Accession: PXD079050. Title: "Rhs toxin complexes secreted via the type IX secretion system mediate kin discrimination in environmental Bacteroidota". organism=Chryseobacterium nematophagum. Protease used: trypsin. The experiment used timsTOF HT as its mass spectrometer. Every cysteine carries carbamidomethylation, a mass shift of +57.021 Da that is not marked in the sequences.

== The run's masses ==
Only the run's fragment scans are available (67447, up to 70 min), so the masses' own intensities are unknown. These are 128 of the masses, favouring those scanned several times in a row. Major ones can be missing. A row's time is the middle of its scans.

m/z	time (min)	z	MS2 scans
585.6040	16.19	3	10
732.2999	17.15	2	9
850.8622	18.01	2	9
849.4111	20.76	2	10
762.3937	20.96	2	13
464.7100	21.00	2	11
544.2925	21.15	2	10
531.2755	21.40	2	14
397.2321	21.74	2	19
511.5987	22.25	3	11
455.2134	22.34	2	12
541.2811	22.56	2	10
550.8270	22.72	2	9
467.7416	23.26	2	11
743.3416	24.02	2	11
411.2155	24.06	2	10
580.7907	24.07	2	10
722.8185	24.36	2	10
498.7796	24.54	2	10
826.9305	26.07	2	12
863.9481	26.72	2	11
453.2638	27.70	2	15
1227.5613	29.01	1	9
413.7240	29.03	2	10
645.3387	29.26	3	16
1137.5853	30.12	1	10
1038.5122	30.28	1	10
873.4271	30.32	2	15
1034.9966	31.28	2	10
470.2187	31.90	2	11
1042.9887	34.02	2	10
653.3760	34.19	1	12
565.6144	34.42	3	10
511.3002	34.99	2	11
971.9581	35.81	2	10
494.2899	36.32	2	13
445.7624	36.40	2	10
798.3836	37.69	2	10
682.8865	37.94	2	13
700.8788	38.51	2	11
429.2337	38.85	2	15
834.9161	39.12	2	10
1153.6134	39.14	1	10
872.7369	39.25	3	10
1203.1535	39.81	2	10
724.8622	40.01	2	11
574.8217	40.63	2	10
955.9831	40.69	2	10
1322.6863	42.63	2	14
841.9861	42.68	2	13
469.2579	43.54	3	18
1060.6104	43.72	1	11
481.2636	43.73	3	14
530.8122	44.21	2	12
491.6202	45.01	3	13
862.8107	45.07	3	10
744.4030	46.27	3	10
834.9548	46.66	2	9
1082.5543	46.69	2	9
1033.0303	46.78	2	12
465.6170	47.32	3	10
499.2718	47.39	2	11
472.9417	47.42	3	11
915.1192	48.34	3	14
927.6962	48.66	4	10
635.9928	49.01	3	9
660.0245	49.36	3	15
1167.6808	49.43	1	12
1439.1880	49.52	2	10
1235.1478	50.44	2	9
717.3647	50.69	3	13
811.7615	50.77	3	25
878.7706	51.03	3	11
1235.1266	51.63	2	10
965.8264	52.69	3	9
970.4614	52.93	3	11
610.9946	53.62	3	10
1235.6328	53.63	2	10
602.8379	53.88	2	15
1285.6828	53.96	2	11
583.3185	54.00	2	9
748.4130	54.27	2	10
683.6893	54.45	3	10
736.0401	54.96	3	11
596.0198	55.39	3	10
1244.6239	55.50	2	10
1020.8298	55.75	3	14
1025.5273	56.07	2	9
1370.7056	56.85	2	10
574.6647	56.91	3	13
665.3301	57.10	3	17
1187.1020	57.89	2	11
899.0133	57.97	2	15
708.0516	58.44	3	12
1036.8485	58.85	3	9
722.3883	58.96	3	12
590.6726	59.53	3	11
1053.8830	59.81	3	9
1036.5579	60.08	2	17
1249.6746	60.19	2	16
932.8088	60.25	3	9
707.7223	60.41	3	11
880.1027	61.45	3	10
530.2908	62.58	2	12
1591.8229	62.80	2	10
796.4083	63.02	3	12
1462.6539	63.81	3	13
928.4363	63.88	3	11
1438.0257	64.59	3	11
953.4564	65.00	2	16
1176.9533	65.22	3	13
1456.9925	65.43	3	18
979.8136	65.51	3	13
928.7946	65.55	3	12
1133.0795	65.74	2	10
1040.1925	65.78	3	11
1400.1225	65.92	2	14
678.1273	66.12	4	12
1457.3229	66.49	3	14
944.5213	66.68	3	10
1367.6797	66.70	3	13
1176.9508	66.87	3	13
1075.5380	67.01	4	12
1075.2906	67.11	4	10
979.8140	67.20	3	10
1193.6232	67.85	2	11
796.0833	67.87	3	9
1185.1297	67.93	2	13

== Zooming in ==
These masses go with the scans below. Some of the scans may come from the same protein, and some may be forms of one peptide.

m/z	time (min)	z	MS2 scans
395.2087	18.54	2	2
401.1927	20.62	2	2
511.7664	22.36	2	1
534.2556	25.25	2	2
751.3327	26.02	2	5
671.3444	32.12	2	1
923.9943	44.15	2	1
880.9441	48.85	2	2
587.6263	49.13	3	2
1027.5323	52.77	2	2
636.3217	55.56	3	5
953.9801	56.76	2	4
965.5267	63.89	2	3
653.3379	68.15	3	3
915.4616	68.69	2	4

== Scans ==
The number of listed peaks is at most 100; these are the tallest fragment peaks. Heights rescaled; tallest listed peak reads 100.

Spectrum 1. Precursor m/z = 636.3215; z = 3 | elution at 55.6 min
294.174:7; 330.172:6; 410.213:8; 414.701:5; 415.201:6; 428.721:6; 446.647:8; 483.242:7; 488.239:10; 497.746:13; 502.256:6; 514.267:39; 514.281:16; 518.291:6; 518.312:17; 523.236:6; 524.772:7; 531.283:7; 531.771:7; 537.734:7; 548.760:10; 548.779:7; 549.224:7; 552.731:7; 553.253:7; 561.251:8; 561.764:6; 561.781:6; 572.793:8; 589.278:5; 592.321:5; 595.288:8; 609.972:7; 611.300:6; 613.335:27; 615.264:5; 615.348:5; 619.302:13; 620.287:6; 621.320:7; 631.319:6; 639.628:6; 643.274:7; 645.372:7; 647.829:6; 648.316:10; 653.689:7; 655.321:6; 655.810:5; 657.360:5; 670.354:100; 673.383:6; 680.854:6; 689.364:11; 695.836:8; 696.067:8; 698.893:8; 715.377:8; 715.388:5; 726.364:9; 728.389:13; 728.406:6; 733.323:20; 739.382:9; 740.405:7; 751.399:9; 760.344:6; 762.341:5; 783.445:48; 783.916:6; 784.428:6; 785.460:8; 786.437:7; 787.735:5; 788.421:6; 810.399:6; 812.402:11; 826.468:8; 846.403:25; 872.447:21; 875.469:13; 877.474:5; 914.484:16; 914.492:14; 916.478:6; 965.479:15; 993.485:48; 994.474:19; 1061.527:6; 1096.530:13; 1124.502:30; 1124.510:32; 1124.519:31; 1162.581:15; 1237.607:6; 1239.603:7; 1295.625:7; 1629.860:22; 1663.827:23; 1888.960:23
Peaks accounted for:
- 414.701: b7-H2O^2
- 415.201: b7-NH3^2
- 488.239: b8-H2O^2
- 514.267: y4
- 531.283: y9^2
- 613.335: y5
- 619.302: b10^2
- 647.829: b11^2
- 670.354: y6
- 733.323: b6
- 783.445: y7
- 846.403: b7
- 872.447: y15^2
- 914.484: y8
- 965.479: a8
- 993.485: b8
- 1096.530: a9
- 1124.519: b9
- 1237.607: b10
Proposed peptide: YDNRPSLFMLGVGYKF
Est. probability: 99%

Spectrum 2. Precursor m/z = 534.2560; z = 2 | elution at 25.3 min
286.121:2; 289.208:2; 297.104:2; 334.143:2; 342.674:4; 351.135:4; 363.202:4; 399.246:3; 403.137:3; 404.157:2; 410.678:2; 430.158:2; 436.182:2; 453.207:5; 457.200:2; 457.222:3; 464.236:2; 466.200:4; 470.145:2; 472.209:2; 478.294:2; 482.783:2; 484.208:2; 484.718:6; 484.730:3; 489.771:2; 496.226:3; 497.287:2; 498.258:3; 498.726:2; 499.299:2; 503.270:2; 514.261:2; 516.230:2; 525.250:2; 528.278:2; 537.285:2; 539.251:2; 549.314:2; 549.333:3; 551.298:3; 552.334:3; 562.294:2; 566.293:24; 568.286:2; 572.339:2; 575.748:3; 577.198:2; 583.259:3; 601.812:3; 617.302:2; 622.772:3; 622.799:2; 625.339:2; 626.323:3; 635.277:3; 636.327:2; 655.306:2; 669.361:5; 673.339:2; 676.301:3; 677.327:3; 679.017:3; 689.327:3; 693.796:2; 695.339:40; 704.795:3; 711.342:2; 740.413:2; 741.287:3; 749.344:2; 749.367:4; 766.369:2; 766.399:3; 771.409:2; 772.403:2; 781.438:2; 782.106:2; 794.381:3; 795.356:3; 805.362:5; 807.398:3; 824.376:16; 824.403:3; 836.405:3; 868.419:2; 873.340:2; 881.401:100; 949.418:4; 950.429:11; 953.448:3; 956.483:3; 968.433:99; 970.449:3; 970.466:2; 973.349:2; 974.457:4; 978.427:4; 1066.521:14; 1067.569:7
Peaks accounted for:
- 297.104: y2
- 436.182: y3-NH3
- 453.207: y3
- 484.208: b5-H2O
- 484.718: y8^2
- 525.250: precursor-H2O^2
- 528.278: EEIR internal
- 562.294: EIRY internal
- 566.293: y4
- 677.327: y5-H2O
- 695.339: y5
- 771.409: b7
- 824.376: y6
- 881.401: y7
- 950.429: y8-H2O
- 968.433: y8
Proposed peptide: VSGEEIRYD
Est. probability: 99%

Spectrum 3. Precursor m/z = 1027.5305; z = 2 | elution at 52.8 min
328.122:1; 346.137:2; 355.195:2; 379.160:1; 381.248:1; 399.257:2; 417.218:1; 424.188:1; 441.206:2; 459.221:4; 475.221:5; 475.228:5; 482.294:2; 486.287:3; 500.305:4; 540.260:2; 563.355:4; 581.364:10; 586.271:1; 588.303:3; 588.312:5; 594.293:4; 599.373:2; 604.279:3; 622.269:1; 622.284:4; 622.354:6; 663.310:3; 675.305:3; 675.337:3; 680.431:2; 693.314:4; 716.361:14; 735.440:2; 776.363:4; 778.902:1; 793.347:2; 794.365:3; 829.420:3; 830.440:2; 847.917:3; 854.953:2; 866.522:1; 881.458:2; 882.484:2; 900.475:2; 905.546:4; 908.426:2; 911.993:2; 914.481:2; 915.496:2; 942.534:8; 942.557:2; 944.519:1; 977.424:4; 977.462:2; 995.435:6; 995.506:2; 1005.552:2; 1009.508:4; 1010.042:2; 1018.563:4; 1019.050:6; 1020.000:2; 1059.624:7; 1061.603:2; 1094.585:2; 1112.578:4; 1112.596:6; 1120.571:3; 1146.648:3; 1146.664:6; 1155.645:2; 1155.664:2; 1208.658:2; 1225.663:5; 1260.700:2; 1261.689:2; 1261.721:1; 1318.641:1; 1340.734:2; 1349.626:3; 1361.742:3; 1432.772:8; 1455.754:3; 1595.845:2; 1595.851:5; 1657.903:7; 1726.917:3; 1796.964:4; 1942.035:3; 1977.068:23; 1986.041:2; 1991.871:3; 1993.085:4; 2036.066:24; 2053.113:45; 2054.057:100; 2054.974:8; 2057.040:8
Peaks accounted for:
- 328.122: b5-H2O
- 346.137: b5
- 441.206: b6-H2O
- 459.221: b6
- 594.293: a7
- 604.279: b7-H2O
- 622.284: b7
- 622.354: y5
- 675.305: b8-H2O
- 693.314: b8
- 735.440: y6
- 776.363: b9-H2O
- 794.365: b9
- 854.953: y16^2
- 905.546: y8
- 908.426: b10
- 977.424: b11-H2O
- 995.435: b11
- 1059.624: y10
- 1146.648: y11
- 1260.700: y12
- 1361.742: y13
- 1432.772: y14
- 1595.845: y15
- 2054.057: precursor
Proposed peptide: GGSGSIYATNSPGGLINFITK
Est. probability: 99%

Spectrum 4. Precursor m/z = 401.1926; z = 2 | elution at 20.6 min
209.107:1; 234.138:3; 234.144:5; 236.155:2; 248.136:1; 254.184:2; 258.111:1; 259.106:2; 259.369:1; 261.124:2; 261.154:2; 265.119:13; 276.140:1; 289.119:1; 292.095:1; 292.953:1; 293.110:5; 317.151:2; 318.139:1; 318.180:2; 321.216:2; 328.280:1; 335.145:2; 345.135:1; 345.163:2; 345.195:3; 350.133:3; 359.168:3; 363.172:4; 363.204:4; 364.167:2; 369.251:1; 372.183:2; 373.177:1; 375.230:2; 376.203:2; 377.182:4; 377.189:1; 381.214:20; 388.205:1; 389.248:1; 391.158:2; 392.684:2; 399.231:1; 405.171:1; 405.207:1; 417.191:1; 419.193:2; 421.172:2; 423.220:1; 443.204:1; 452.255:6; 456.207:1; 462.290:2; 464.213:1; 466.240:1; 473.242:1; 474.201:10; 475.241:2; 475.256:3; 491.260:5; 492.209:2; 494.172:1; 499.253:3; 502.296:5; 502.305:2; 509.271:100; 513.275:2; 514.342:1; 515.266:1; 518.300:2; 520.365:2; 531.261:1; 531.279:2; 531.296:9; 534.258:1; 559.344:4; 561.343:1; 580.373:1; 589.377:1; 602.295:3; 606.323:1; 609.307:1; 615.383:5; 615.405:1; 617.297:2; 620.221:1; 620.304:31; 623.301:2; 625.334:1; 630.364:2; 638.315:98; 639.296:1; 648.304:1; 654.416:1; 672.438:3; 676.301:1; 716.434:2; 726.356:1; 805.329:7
Peaks accounted for:
- 234.144: y2
- 265.119: a2
- 293.110: b2
- 350.133: b3
- 363.204: y3-H2O
- 381.214: y3
- 392.684: precursor-NH3^2
- 421.172: b4
- 452.255: y4
- 491.260: y5-H2O
- 509.271: y5
- 620.304: y6-H2O
- 638.315: y6
Proposed peptide: YEGAFSK
Est. probability: 98%

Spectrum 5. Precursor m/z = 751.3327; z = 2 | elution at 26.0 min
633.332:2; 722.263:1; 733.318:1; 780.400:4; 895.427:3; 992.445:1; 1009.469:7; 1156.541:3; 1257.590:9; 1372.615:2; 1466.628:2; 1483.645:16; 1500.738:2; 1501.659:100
Peaks accounted for:
- 633.332: y5
- 722.263: b6
- 780.400: y6
- 895.427: y7
- 992.445: y8-NH3
- 1009.469: y8
- 1156.541: y9
- 1257.590: y10
- 1372.615: y11
- 1501.659: precursor
Proposed peptide: EDTFNDFKENSR
Est. probability: 99%

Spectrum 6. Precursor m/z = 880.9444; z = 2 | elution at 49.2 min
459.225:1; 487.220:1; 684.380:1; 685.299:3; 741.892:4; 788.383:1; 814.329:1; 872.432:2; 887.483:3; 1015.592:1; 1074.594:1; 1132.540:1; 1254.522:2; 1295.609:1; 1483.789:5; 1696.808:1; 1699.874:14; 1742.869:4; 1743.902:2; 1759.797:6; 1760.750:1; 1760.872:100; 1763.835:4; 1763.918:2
Peaks accounted for:
- 684.380: y12^2
- 741.892: y13^2
- 872.432: precursor-NH3^2
- 1295.609: b11
- 1760.872: precursor
Proposed peptide: YDN(+0.98)RPSLFMLGVGYK
Est. probability: 40%
Alternatives: another sequence or form (prob. 60%)

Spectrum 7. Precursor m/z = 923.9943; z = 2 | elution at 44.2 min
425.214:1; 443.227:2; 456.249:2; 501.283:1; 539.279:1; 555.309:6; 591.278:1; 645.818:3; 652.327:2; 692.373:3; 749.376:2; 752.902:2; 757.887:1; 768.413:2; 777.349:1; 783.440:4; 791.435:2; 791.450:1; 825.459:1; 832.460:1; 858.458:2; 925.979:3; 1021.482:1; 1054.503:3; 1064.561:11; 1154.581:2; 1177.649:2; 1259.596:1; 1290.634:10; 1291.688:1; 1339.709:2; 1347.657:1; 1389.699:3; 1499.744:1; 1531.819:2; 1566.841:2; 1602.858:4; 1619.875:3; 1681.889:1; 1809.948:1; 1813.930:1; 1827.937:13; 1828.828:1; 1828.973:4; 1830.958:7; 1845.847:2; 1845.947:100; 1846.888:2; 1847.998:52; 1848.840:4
Peaks accounted for:
- 425.214: b4-H2O
- 443.227: b4
- 539.279: b5-NH3
- 768.413: y7
- 783.440: b7
- 858.458: y16-NH3^2
- 1064.561: y10
- 1177.649: y11
- 1291.688: y12
- 1602.858: y15-NH3
- 1619.875: y15
Proposed peptide: NISQLNIPQAGGGFFKR
Est. probability: 90%

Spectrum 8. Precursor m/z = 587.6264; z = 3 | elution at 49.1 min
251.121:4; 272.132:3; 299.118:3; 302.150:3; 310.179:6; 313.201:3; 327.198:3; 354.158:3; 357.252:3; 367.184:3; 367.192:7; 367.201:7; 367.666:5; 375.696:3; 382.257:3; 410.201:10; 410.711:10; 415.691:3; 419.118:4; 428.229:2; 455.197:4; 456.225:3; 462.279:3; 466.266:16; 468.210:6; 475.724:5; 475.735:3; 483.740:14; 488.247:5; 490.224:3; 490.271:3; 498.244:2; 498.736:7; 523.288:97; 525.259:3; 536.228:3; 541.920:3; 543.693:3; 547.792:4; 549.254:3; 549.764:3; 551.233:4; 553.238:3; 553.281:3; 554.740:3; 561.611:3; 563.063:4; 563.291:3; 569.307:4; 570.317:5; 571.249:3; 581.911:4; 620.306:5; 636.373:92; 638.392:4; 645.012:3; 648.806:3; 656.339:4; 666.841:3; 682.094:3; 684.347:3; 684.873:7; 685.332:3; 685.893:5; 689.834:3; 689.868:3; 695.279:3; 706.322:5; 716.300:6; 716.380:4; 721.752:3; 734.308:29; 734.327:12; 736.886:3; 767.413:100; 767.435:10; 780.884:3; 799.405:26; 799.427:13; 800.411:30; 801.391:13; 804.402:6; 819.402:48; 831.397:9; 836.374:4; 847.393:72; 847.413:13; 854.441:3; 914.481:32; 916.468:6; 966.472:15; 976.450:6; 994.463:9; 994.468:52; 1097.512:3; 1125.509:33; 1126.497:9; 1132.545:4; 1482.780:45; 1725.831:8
Peaks accounted for:
- 310.179: y2
- 367.201: y3
- 375.696: y7-NH3^2
- 415.691: b7-NH3^2
- 466.266: y4
- 523.288: y5
- 554.740: b9-NH3^2
- 636.373: y6
- 716.300: b6-H2O
- 734.308: b6
- 767.413: y7
- 799.405: y14^2
- 819.402: a7
- 847.393: b7
- 914.481: y8
- 966.472: a8
- 976.450: b8-H2O
- 994.463: b8
- 1097.512: a9
- 1125.509: b9
- 1482.780: y13
Proposed peptide: YDN(+0.98)RPSLFMLGVGYK
Est. probability: 70%
Alternatives: another sequence or form (prob. 30%)

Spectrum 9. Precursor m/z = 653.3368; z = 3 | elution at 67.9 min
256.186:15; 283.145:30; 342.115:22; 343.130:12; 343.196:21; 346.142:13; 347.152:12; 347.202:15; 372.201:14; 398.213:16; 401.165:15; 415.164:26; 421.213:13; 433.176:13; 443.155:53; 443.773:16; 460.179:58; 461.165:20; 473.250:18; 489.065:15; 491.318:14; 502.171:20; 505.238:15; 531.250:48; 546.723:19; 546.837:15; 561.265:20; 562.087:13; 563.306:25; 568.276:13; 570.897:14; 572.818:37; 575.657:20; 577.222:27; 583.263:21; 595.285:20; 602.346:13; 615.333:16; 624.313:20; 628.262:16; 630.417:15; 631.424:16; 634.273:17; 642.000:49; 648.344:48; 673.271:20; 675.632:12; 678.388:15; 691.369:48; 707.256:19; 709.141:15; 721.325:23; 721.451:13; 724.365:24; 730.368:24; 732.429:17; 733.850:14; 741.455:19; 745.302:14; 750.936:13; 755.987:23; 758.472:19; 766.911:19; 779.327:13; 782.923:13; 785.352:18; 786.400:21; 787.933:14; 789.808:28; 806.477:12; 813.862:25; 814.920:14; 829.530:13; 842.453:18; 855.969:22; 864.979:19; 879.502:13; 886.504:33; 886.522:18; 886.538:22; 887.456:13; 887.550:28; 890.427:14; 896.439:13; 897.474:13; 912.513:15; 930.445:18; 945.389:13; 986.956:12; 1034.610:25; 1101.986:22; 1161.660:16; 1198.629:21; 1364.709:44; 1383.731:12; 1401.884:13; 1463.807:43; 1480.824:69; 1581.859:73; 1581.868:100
Peaks accounted for:
- 443.773: y8^2
- 460.179: b4-H2O
- 461.165: b4-NH3
- 572.818: y10-NH3^2
- 630.417: y5
- 634.273: b6
- 691.369: y12^2
- 741.455: y6-NH3
- 758.472: y6
- 779.327: b7-H2O
- 782.923: y14-NH3^2
- 829.530: y7
- 855.969: y15-H2O^2
- 864.979: y15^2
- 886.538: y8
- 1161.660: y10
- 1364.709: y12-NH3
- 1463.807: y13-NH3
- 1480.824: y13
- 1581.868: y14
Proposed peptide: DNFTVGYQFGAQLEIKK
Est. probability: 99%

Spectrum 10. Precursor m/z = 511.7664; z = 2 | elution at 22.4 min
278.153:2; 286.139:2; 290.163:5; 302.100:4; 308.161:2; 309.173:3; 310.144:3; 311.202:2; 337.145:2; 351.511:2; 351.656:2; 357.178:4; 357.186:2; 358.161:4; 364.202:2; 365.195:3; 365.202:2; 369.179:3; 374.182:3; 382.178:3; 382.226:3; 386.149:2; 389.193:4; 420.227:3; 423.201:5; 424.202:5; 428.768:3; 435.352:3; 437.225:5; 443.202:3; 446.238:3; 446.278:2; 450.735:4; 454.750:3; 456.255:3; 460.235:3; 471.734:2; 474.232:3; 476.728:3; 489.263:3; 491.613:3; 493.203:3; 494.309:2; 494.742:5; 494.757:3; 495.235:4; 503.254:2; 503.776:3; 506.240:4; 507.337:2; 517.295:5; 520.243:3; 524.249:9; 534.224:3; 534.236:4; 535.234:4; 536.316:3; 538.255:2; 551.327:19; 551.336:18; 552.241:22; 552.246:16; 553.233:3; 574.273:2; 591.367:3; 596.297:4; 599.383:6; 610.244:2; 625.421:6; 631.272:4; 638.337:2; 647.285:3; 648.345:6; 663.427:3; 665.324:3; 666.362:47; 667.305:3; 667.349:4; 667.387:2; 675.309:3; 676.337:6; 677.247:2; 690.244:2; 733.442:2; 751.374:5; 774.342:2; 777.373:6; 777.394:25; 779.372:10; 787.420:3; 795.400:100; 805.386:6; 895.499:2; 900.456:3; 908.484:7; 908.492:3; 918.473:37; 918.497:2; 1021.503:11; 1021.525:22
Peaks accounted for:
- 286.139: DGI internal
- 302.100: EDG internal
- 357.178: b3
- 358.161: LED internal
- 364.202: y3-NH3
- 389.193: y7-H2O^2
- 423.201: DGIH internal
- 446.238: y8-NH3^2
- 454.750: y8^2
- 494.309: y4
- 503.254: precursor-NH3^2
- 551.327: y5
- 648.345: y6-H2O
- 666.362: y6
- 751.374: a7
- 777.394: y7-H2O
- 779.372: b7
- 795.400: y7
- 908.484: y8
Proposed peptide: NLEDGIHPK
Est. probability: 99%

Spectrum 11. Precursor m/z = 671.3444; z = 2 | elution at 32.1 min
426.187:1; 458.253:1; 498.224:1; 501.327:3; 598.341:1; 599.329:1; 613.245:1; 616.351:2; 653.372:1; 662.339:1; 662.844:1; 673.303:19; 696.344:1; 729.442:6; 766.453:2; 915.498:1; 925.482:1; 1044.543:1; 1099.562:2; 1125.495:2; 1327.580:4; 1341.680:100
Peaks accounted for:
- 662.339: precursor-H2O^2
- 662.844: precursor-NH3^2
- 925.482: y9
- 1099.562: y11
Proposed peptide: IESSTAISTFSAK
Est. probability: 60%
Alternatives: another sequence or form (prob. 40%)

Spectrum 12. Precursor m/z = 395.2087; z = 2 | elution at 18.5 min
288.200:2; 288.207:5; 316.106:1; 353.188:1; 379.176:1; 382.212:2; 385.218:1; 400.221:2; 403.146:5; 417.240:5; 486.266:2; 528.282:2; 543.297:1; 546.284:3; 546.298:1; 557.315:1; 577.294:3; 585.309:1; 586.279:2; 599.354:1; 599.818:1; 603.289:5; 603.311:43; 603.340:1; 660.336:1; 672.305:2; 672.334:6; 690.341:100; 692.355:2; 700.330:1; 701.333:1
Compared with scan 2, this peptide measures about 278.09 Da lighter. Moved by the same mass: scan 2's y4 to 288.200 (y2 here), y5 to 417.240 (y3 here), y6 to 546.284 (y4 here), y7 to 603.311 (y5 here), y8 to 690.341 (y6 here).
Peaks accounted for:
- 288.200: y2
- 400.221: y3-NH3
- 403.146: SGEE internal
- 417.240: y3
- 528.282: y4-H2O
- 546.284: y4
- 585.309: y5-H2O
- 586.279: y5-NH3
- 603.311: y5
- 672.334: y6-H2O
- 690.341: y6
Proposed peptide: VSGEEIR
Est. probability: 99%

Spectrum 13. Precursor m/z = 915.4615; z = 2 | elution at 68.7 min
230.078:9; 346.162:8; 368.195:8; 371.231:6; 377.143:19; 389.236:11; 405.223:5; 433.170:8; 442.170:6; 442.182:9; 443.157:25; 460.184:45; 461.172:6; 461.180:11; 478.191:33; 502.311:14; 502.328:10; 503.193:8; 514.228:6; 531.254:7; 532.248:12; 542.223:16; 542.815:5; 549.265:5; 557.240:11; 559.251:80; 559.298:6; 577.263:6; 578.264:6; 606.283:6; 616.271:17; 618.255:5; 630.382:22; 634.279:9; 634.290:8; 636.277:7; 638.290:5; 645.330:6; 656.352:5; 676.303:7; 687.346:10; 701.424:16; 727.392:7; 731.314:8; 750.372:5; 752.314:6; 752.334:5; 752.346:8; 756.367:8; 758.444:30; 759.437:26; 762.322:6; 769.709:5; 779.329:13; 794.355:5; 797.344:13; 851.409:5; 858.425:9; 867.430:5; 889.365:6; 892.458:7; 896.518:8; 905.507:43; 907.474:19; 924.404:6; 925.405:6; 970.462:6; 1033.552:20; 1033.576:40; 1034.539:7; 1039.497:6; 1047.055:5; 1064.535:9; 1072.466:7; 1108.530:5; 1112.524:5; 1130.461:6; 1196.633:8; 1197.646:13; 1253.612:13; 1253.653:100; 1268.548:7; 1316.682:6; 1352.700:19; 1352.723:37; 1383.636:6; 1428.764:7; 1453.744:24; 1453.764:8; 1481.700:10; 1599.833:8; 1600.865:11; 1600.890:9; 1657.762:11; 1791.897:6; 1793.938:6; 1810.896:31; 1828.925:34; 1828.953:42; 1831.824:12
Relative to scan 9, the neutral mass is about 128.08 Da lighter. Shared peaks include that scan's b6. Moved by the same mass: that scan's y5 to 502.328 (y4 here), y6 to 630.382 (y5 here), y8 to 758.444 (y7 here), y10 to 1033.576 (y9 here), y13 to 1352.723 (y12 here).
Peaks accounted for:
- 230.078: b2
- 371.231: y3-H2O
- 377.143: b3
- 389.236: y3
- 460.184: b4-H2O
- 461.172: b4-NH3
- 478.191: b4
- 502.328: y4
- 549.265: a5
- 559.251: b5-H2O
- 577.263: b5
- 616.271: b6-H2O
- 630.382: y5
- 634.279: b6
- 701.424: y6
- 727.392: y13^2
- 758.444: y7
- 779.329: b7-H2O
- 797.344: b7
- 905.507: y8
- 925.405: b8
- 1033.576: y9
- 1072.466: b9
- 1196.633: y10
- 1253.653: y11
- 1352.723: y12
- 1453.764: y13
- 1600.865: y14
Proposed peptide: DNFTVGYQFGAQLEIK
Est. probability: 99%

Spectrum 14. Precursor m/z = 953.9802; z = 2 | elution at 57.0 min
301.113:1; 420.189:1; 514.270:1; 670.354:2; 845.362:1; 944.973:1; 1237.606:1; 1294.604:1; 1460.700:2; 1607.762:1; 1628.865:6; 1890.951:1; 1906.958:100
Same neutral mass as scan 1, in a different charge state. Shared peaks include that scan's b10, y4 and y6.
Peaks accounted for:
- 514.270: y4
- 670.354: y6
- 944.973: precursor-H2O^2
- 1237.606: b10
- 1294.604: b11
- 1628.865: y14
- 1906.958: precursor
Proposed peptide: YDNRPSLFMLGVGYKF
Est. probability: 90%

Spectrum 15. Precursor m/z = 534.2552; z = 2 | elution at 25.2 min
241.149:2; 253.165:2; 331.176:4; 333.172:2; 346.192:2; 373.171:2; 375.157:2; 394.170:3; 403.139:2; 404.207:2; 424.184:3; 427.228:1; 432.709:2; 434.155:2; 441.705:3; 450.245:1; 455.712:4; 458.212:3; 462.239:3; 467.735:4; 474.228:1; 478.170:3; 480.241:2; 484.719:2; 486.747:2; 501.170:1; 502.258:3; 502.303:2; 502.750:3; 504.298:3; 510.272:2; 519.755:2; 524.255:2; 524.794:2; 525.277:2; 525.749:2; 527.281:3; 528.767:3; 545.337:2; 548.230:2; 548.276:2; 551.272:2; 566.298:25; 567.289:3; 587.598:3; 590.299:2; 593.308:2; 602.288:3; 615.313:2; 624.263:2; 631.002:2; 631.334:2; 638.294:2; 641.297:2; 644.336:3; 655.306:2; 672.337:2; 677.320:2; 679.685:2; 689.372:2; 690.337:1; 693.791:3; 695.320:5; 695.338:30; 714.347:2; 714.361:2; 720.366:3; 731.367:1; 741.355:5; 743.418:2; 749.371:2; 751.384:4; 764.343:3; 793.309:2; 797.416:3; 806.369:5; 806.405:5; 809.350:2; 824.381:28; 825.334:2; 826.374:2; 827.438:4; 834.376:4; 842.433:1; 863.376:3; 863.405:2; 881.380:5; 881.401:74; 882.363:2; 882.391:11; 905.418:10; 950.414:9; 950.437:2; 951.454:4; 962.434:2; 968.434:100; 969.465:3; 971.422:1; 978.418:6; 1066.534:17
Same precursor as scan 2 and at about the same time. Shared peaks include scan 2's y4, y5, y6, y7, y8 and y8^2.
Peaks accounted for:
- 373.171: b4
- 467.735: b8^2
- 484.719: y8^2
- 525.749: precursor-NH3^2
- 548.276: y4-H2O
- 566.298: y4
- 677.320: y5-H2O
- 695.338: y5
- 806.369: y6-H2O
- 824.381: y6
- 881.401: y7
- 950.414: y8-H2O
- 968.434: y8
Proposed peptide: VSGEEIRYD
Est. probability: 99%

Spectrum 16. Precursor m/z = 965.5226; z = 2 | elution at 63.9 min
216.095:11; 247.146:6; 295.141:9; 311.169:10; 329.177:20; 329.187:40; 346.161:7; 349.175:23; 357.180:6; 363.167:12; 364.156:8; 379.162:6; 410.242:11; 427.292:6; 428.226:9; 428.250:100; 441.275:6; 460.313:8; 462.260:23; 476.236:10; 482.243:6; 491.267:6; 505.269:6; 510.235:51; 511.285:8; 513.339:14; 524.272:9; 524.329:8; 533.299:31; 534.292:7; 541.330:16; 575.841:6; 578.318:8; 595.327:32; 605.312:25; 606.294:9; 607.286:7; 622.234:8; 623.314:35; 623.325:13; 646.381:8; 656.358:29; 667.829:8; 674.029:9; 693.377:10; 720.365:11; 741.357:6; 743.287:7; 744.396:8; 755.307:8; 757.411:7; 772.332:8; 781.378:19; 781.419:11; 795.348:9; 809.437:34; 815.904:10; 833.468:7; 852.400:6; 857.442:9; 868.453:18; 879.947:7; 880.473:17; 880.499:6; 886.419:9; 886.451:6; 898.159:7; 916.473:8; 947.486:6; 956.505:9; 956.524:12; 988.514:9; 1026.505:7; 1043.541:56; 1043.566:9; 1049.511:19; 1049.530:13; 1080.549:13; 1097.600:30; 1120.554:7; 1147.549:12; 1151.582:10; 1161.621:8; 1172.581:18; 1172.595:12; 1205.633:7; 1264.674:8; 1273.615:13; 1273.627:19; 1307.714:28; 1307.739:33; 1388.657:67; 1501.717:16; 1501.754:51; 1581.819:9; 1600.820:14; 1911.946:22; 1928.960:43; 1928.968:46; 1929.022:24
Peaks accounted for:
- 216.095: b2
- 363.167: b3
- 482.243: a4
- 510.235: b4
- 595.327: a5
- 605.312: b5-H2O
- 606.294: b5-NH3
- 623.314: b5
- 720.365: b6
- 833.468: b7
- 956.524: precursor-H2O^2
- 1080.549: y10-NH3
- 1097.600: y10
- 1307.739: y12
Proposed peptide: NTFFLPIPLVQNGNDLK
Est. probability: 90%
Likely also present: NTLVLDTEYAYIALSDK (2+, m/z 965.00): y3 349.175, b4 428.250, y4 462.260, y6 646.381, b6 656.358, b7 757.411, y7 809.437, y8 880.473, b8 886.451, y9 1043.541, b9 1049.511, b10 1120.554, y10 1172.581, y11 1273.627, y12 1388.657, y14 1600.820

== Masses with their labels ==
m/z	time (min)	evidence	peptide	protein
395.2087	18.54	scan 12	VSGEEIR	PorT family protein (A0A3M7LHW3)
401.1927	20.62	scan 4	YEGAFSK	PorT family protein (A0A3M7LHW3)
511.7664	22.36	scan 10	NLEDGIHPK	TonB-dependent receptor (A0A3M7L656)
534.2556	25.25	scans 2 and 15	VSGEEIRYD	PorT family protein (A0A3M7LHW3)
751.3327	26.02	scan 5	EDTFNDFKENSR	PorT family protein (A0A3M7LHW3)
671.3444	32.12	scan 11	IESSTAISTFSAK (uncertain)	TonB-dependent receptor (A0A3M7L656), if the peptide is right
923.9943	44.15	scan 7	NISQLNIPQAGGGFFKR	TonB-dependent receptor (A0A3M7L656)
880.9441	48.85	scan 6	YDN(+0.98)RPSLFMLGVGYK (only a guess)	PorT family protein (A0A3M7LHW3), if the peptide is right
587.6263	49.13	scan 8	YDN(+0.98)RPSLFMLGVGYK (uncertain)	PorT family protein (A0A3M7LHW3), if the peptide is right
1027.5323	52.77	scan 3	GGSGSIYATNSPGGLINFITK	TonB-dependent receptor (A0A3M7L656)
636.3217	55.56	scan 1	YDNRPSLFMLGVGYKF	PorT family protein (A0A3M7LHW3)
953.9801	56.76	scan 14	YDNRPSLFMLGVGYKF	PorT family protein (A0A3M7LHW3)
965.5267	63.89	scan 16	NTFFLPIPLVQNGNDLK	TonB-dependent receptor (A0A3M7L656)
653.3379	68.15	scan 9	DNFTVGYQFGAQLEIKK	PorT family protein (A0A3M7LHW3)
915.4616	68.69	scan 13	DNFTVGYQFGAQLEIK	PorT family protein (A0A3M7LHW3)

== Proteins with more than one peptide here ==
- Scans 1, 2, 4, 5, 9, 12, 13, 14 and 15: 7 peptides of PorT family protein (D1632_01150, A0A3M7LHW3). These scans cover residues 133-161, 168-174 and 183-205 of its 205 residues. Scans 6 and 8 may belong here too.
- Scans 3, 7, 10 and 16: 4 peptides of TonB-dependent receptor (D1632_16380, A0A3M7L656). These scans cover residues 147-167, 253-269 and 285-310 of its 809 residues. Scan 11 may belong here too.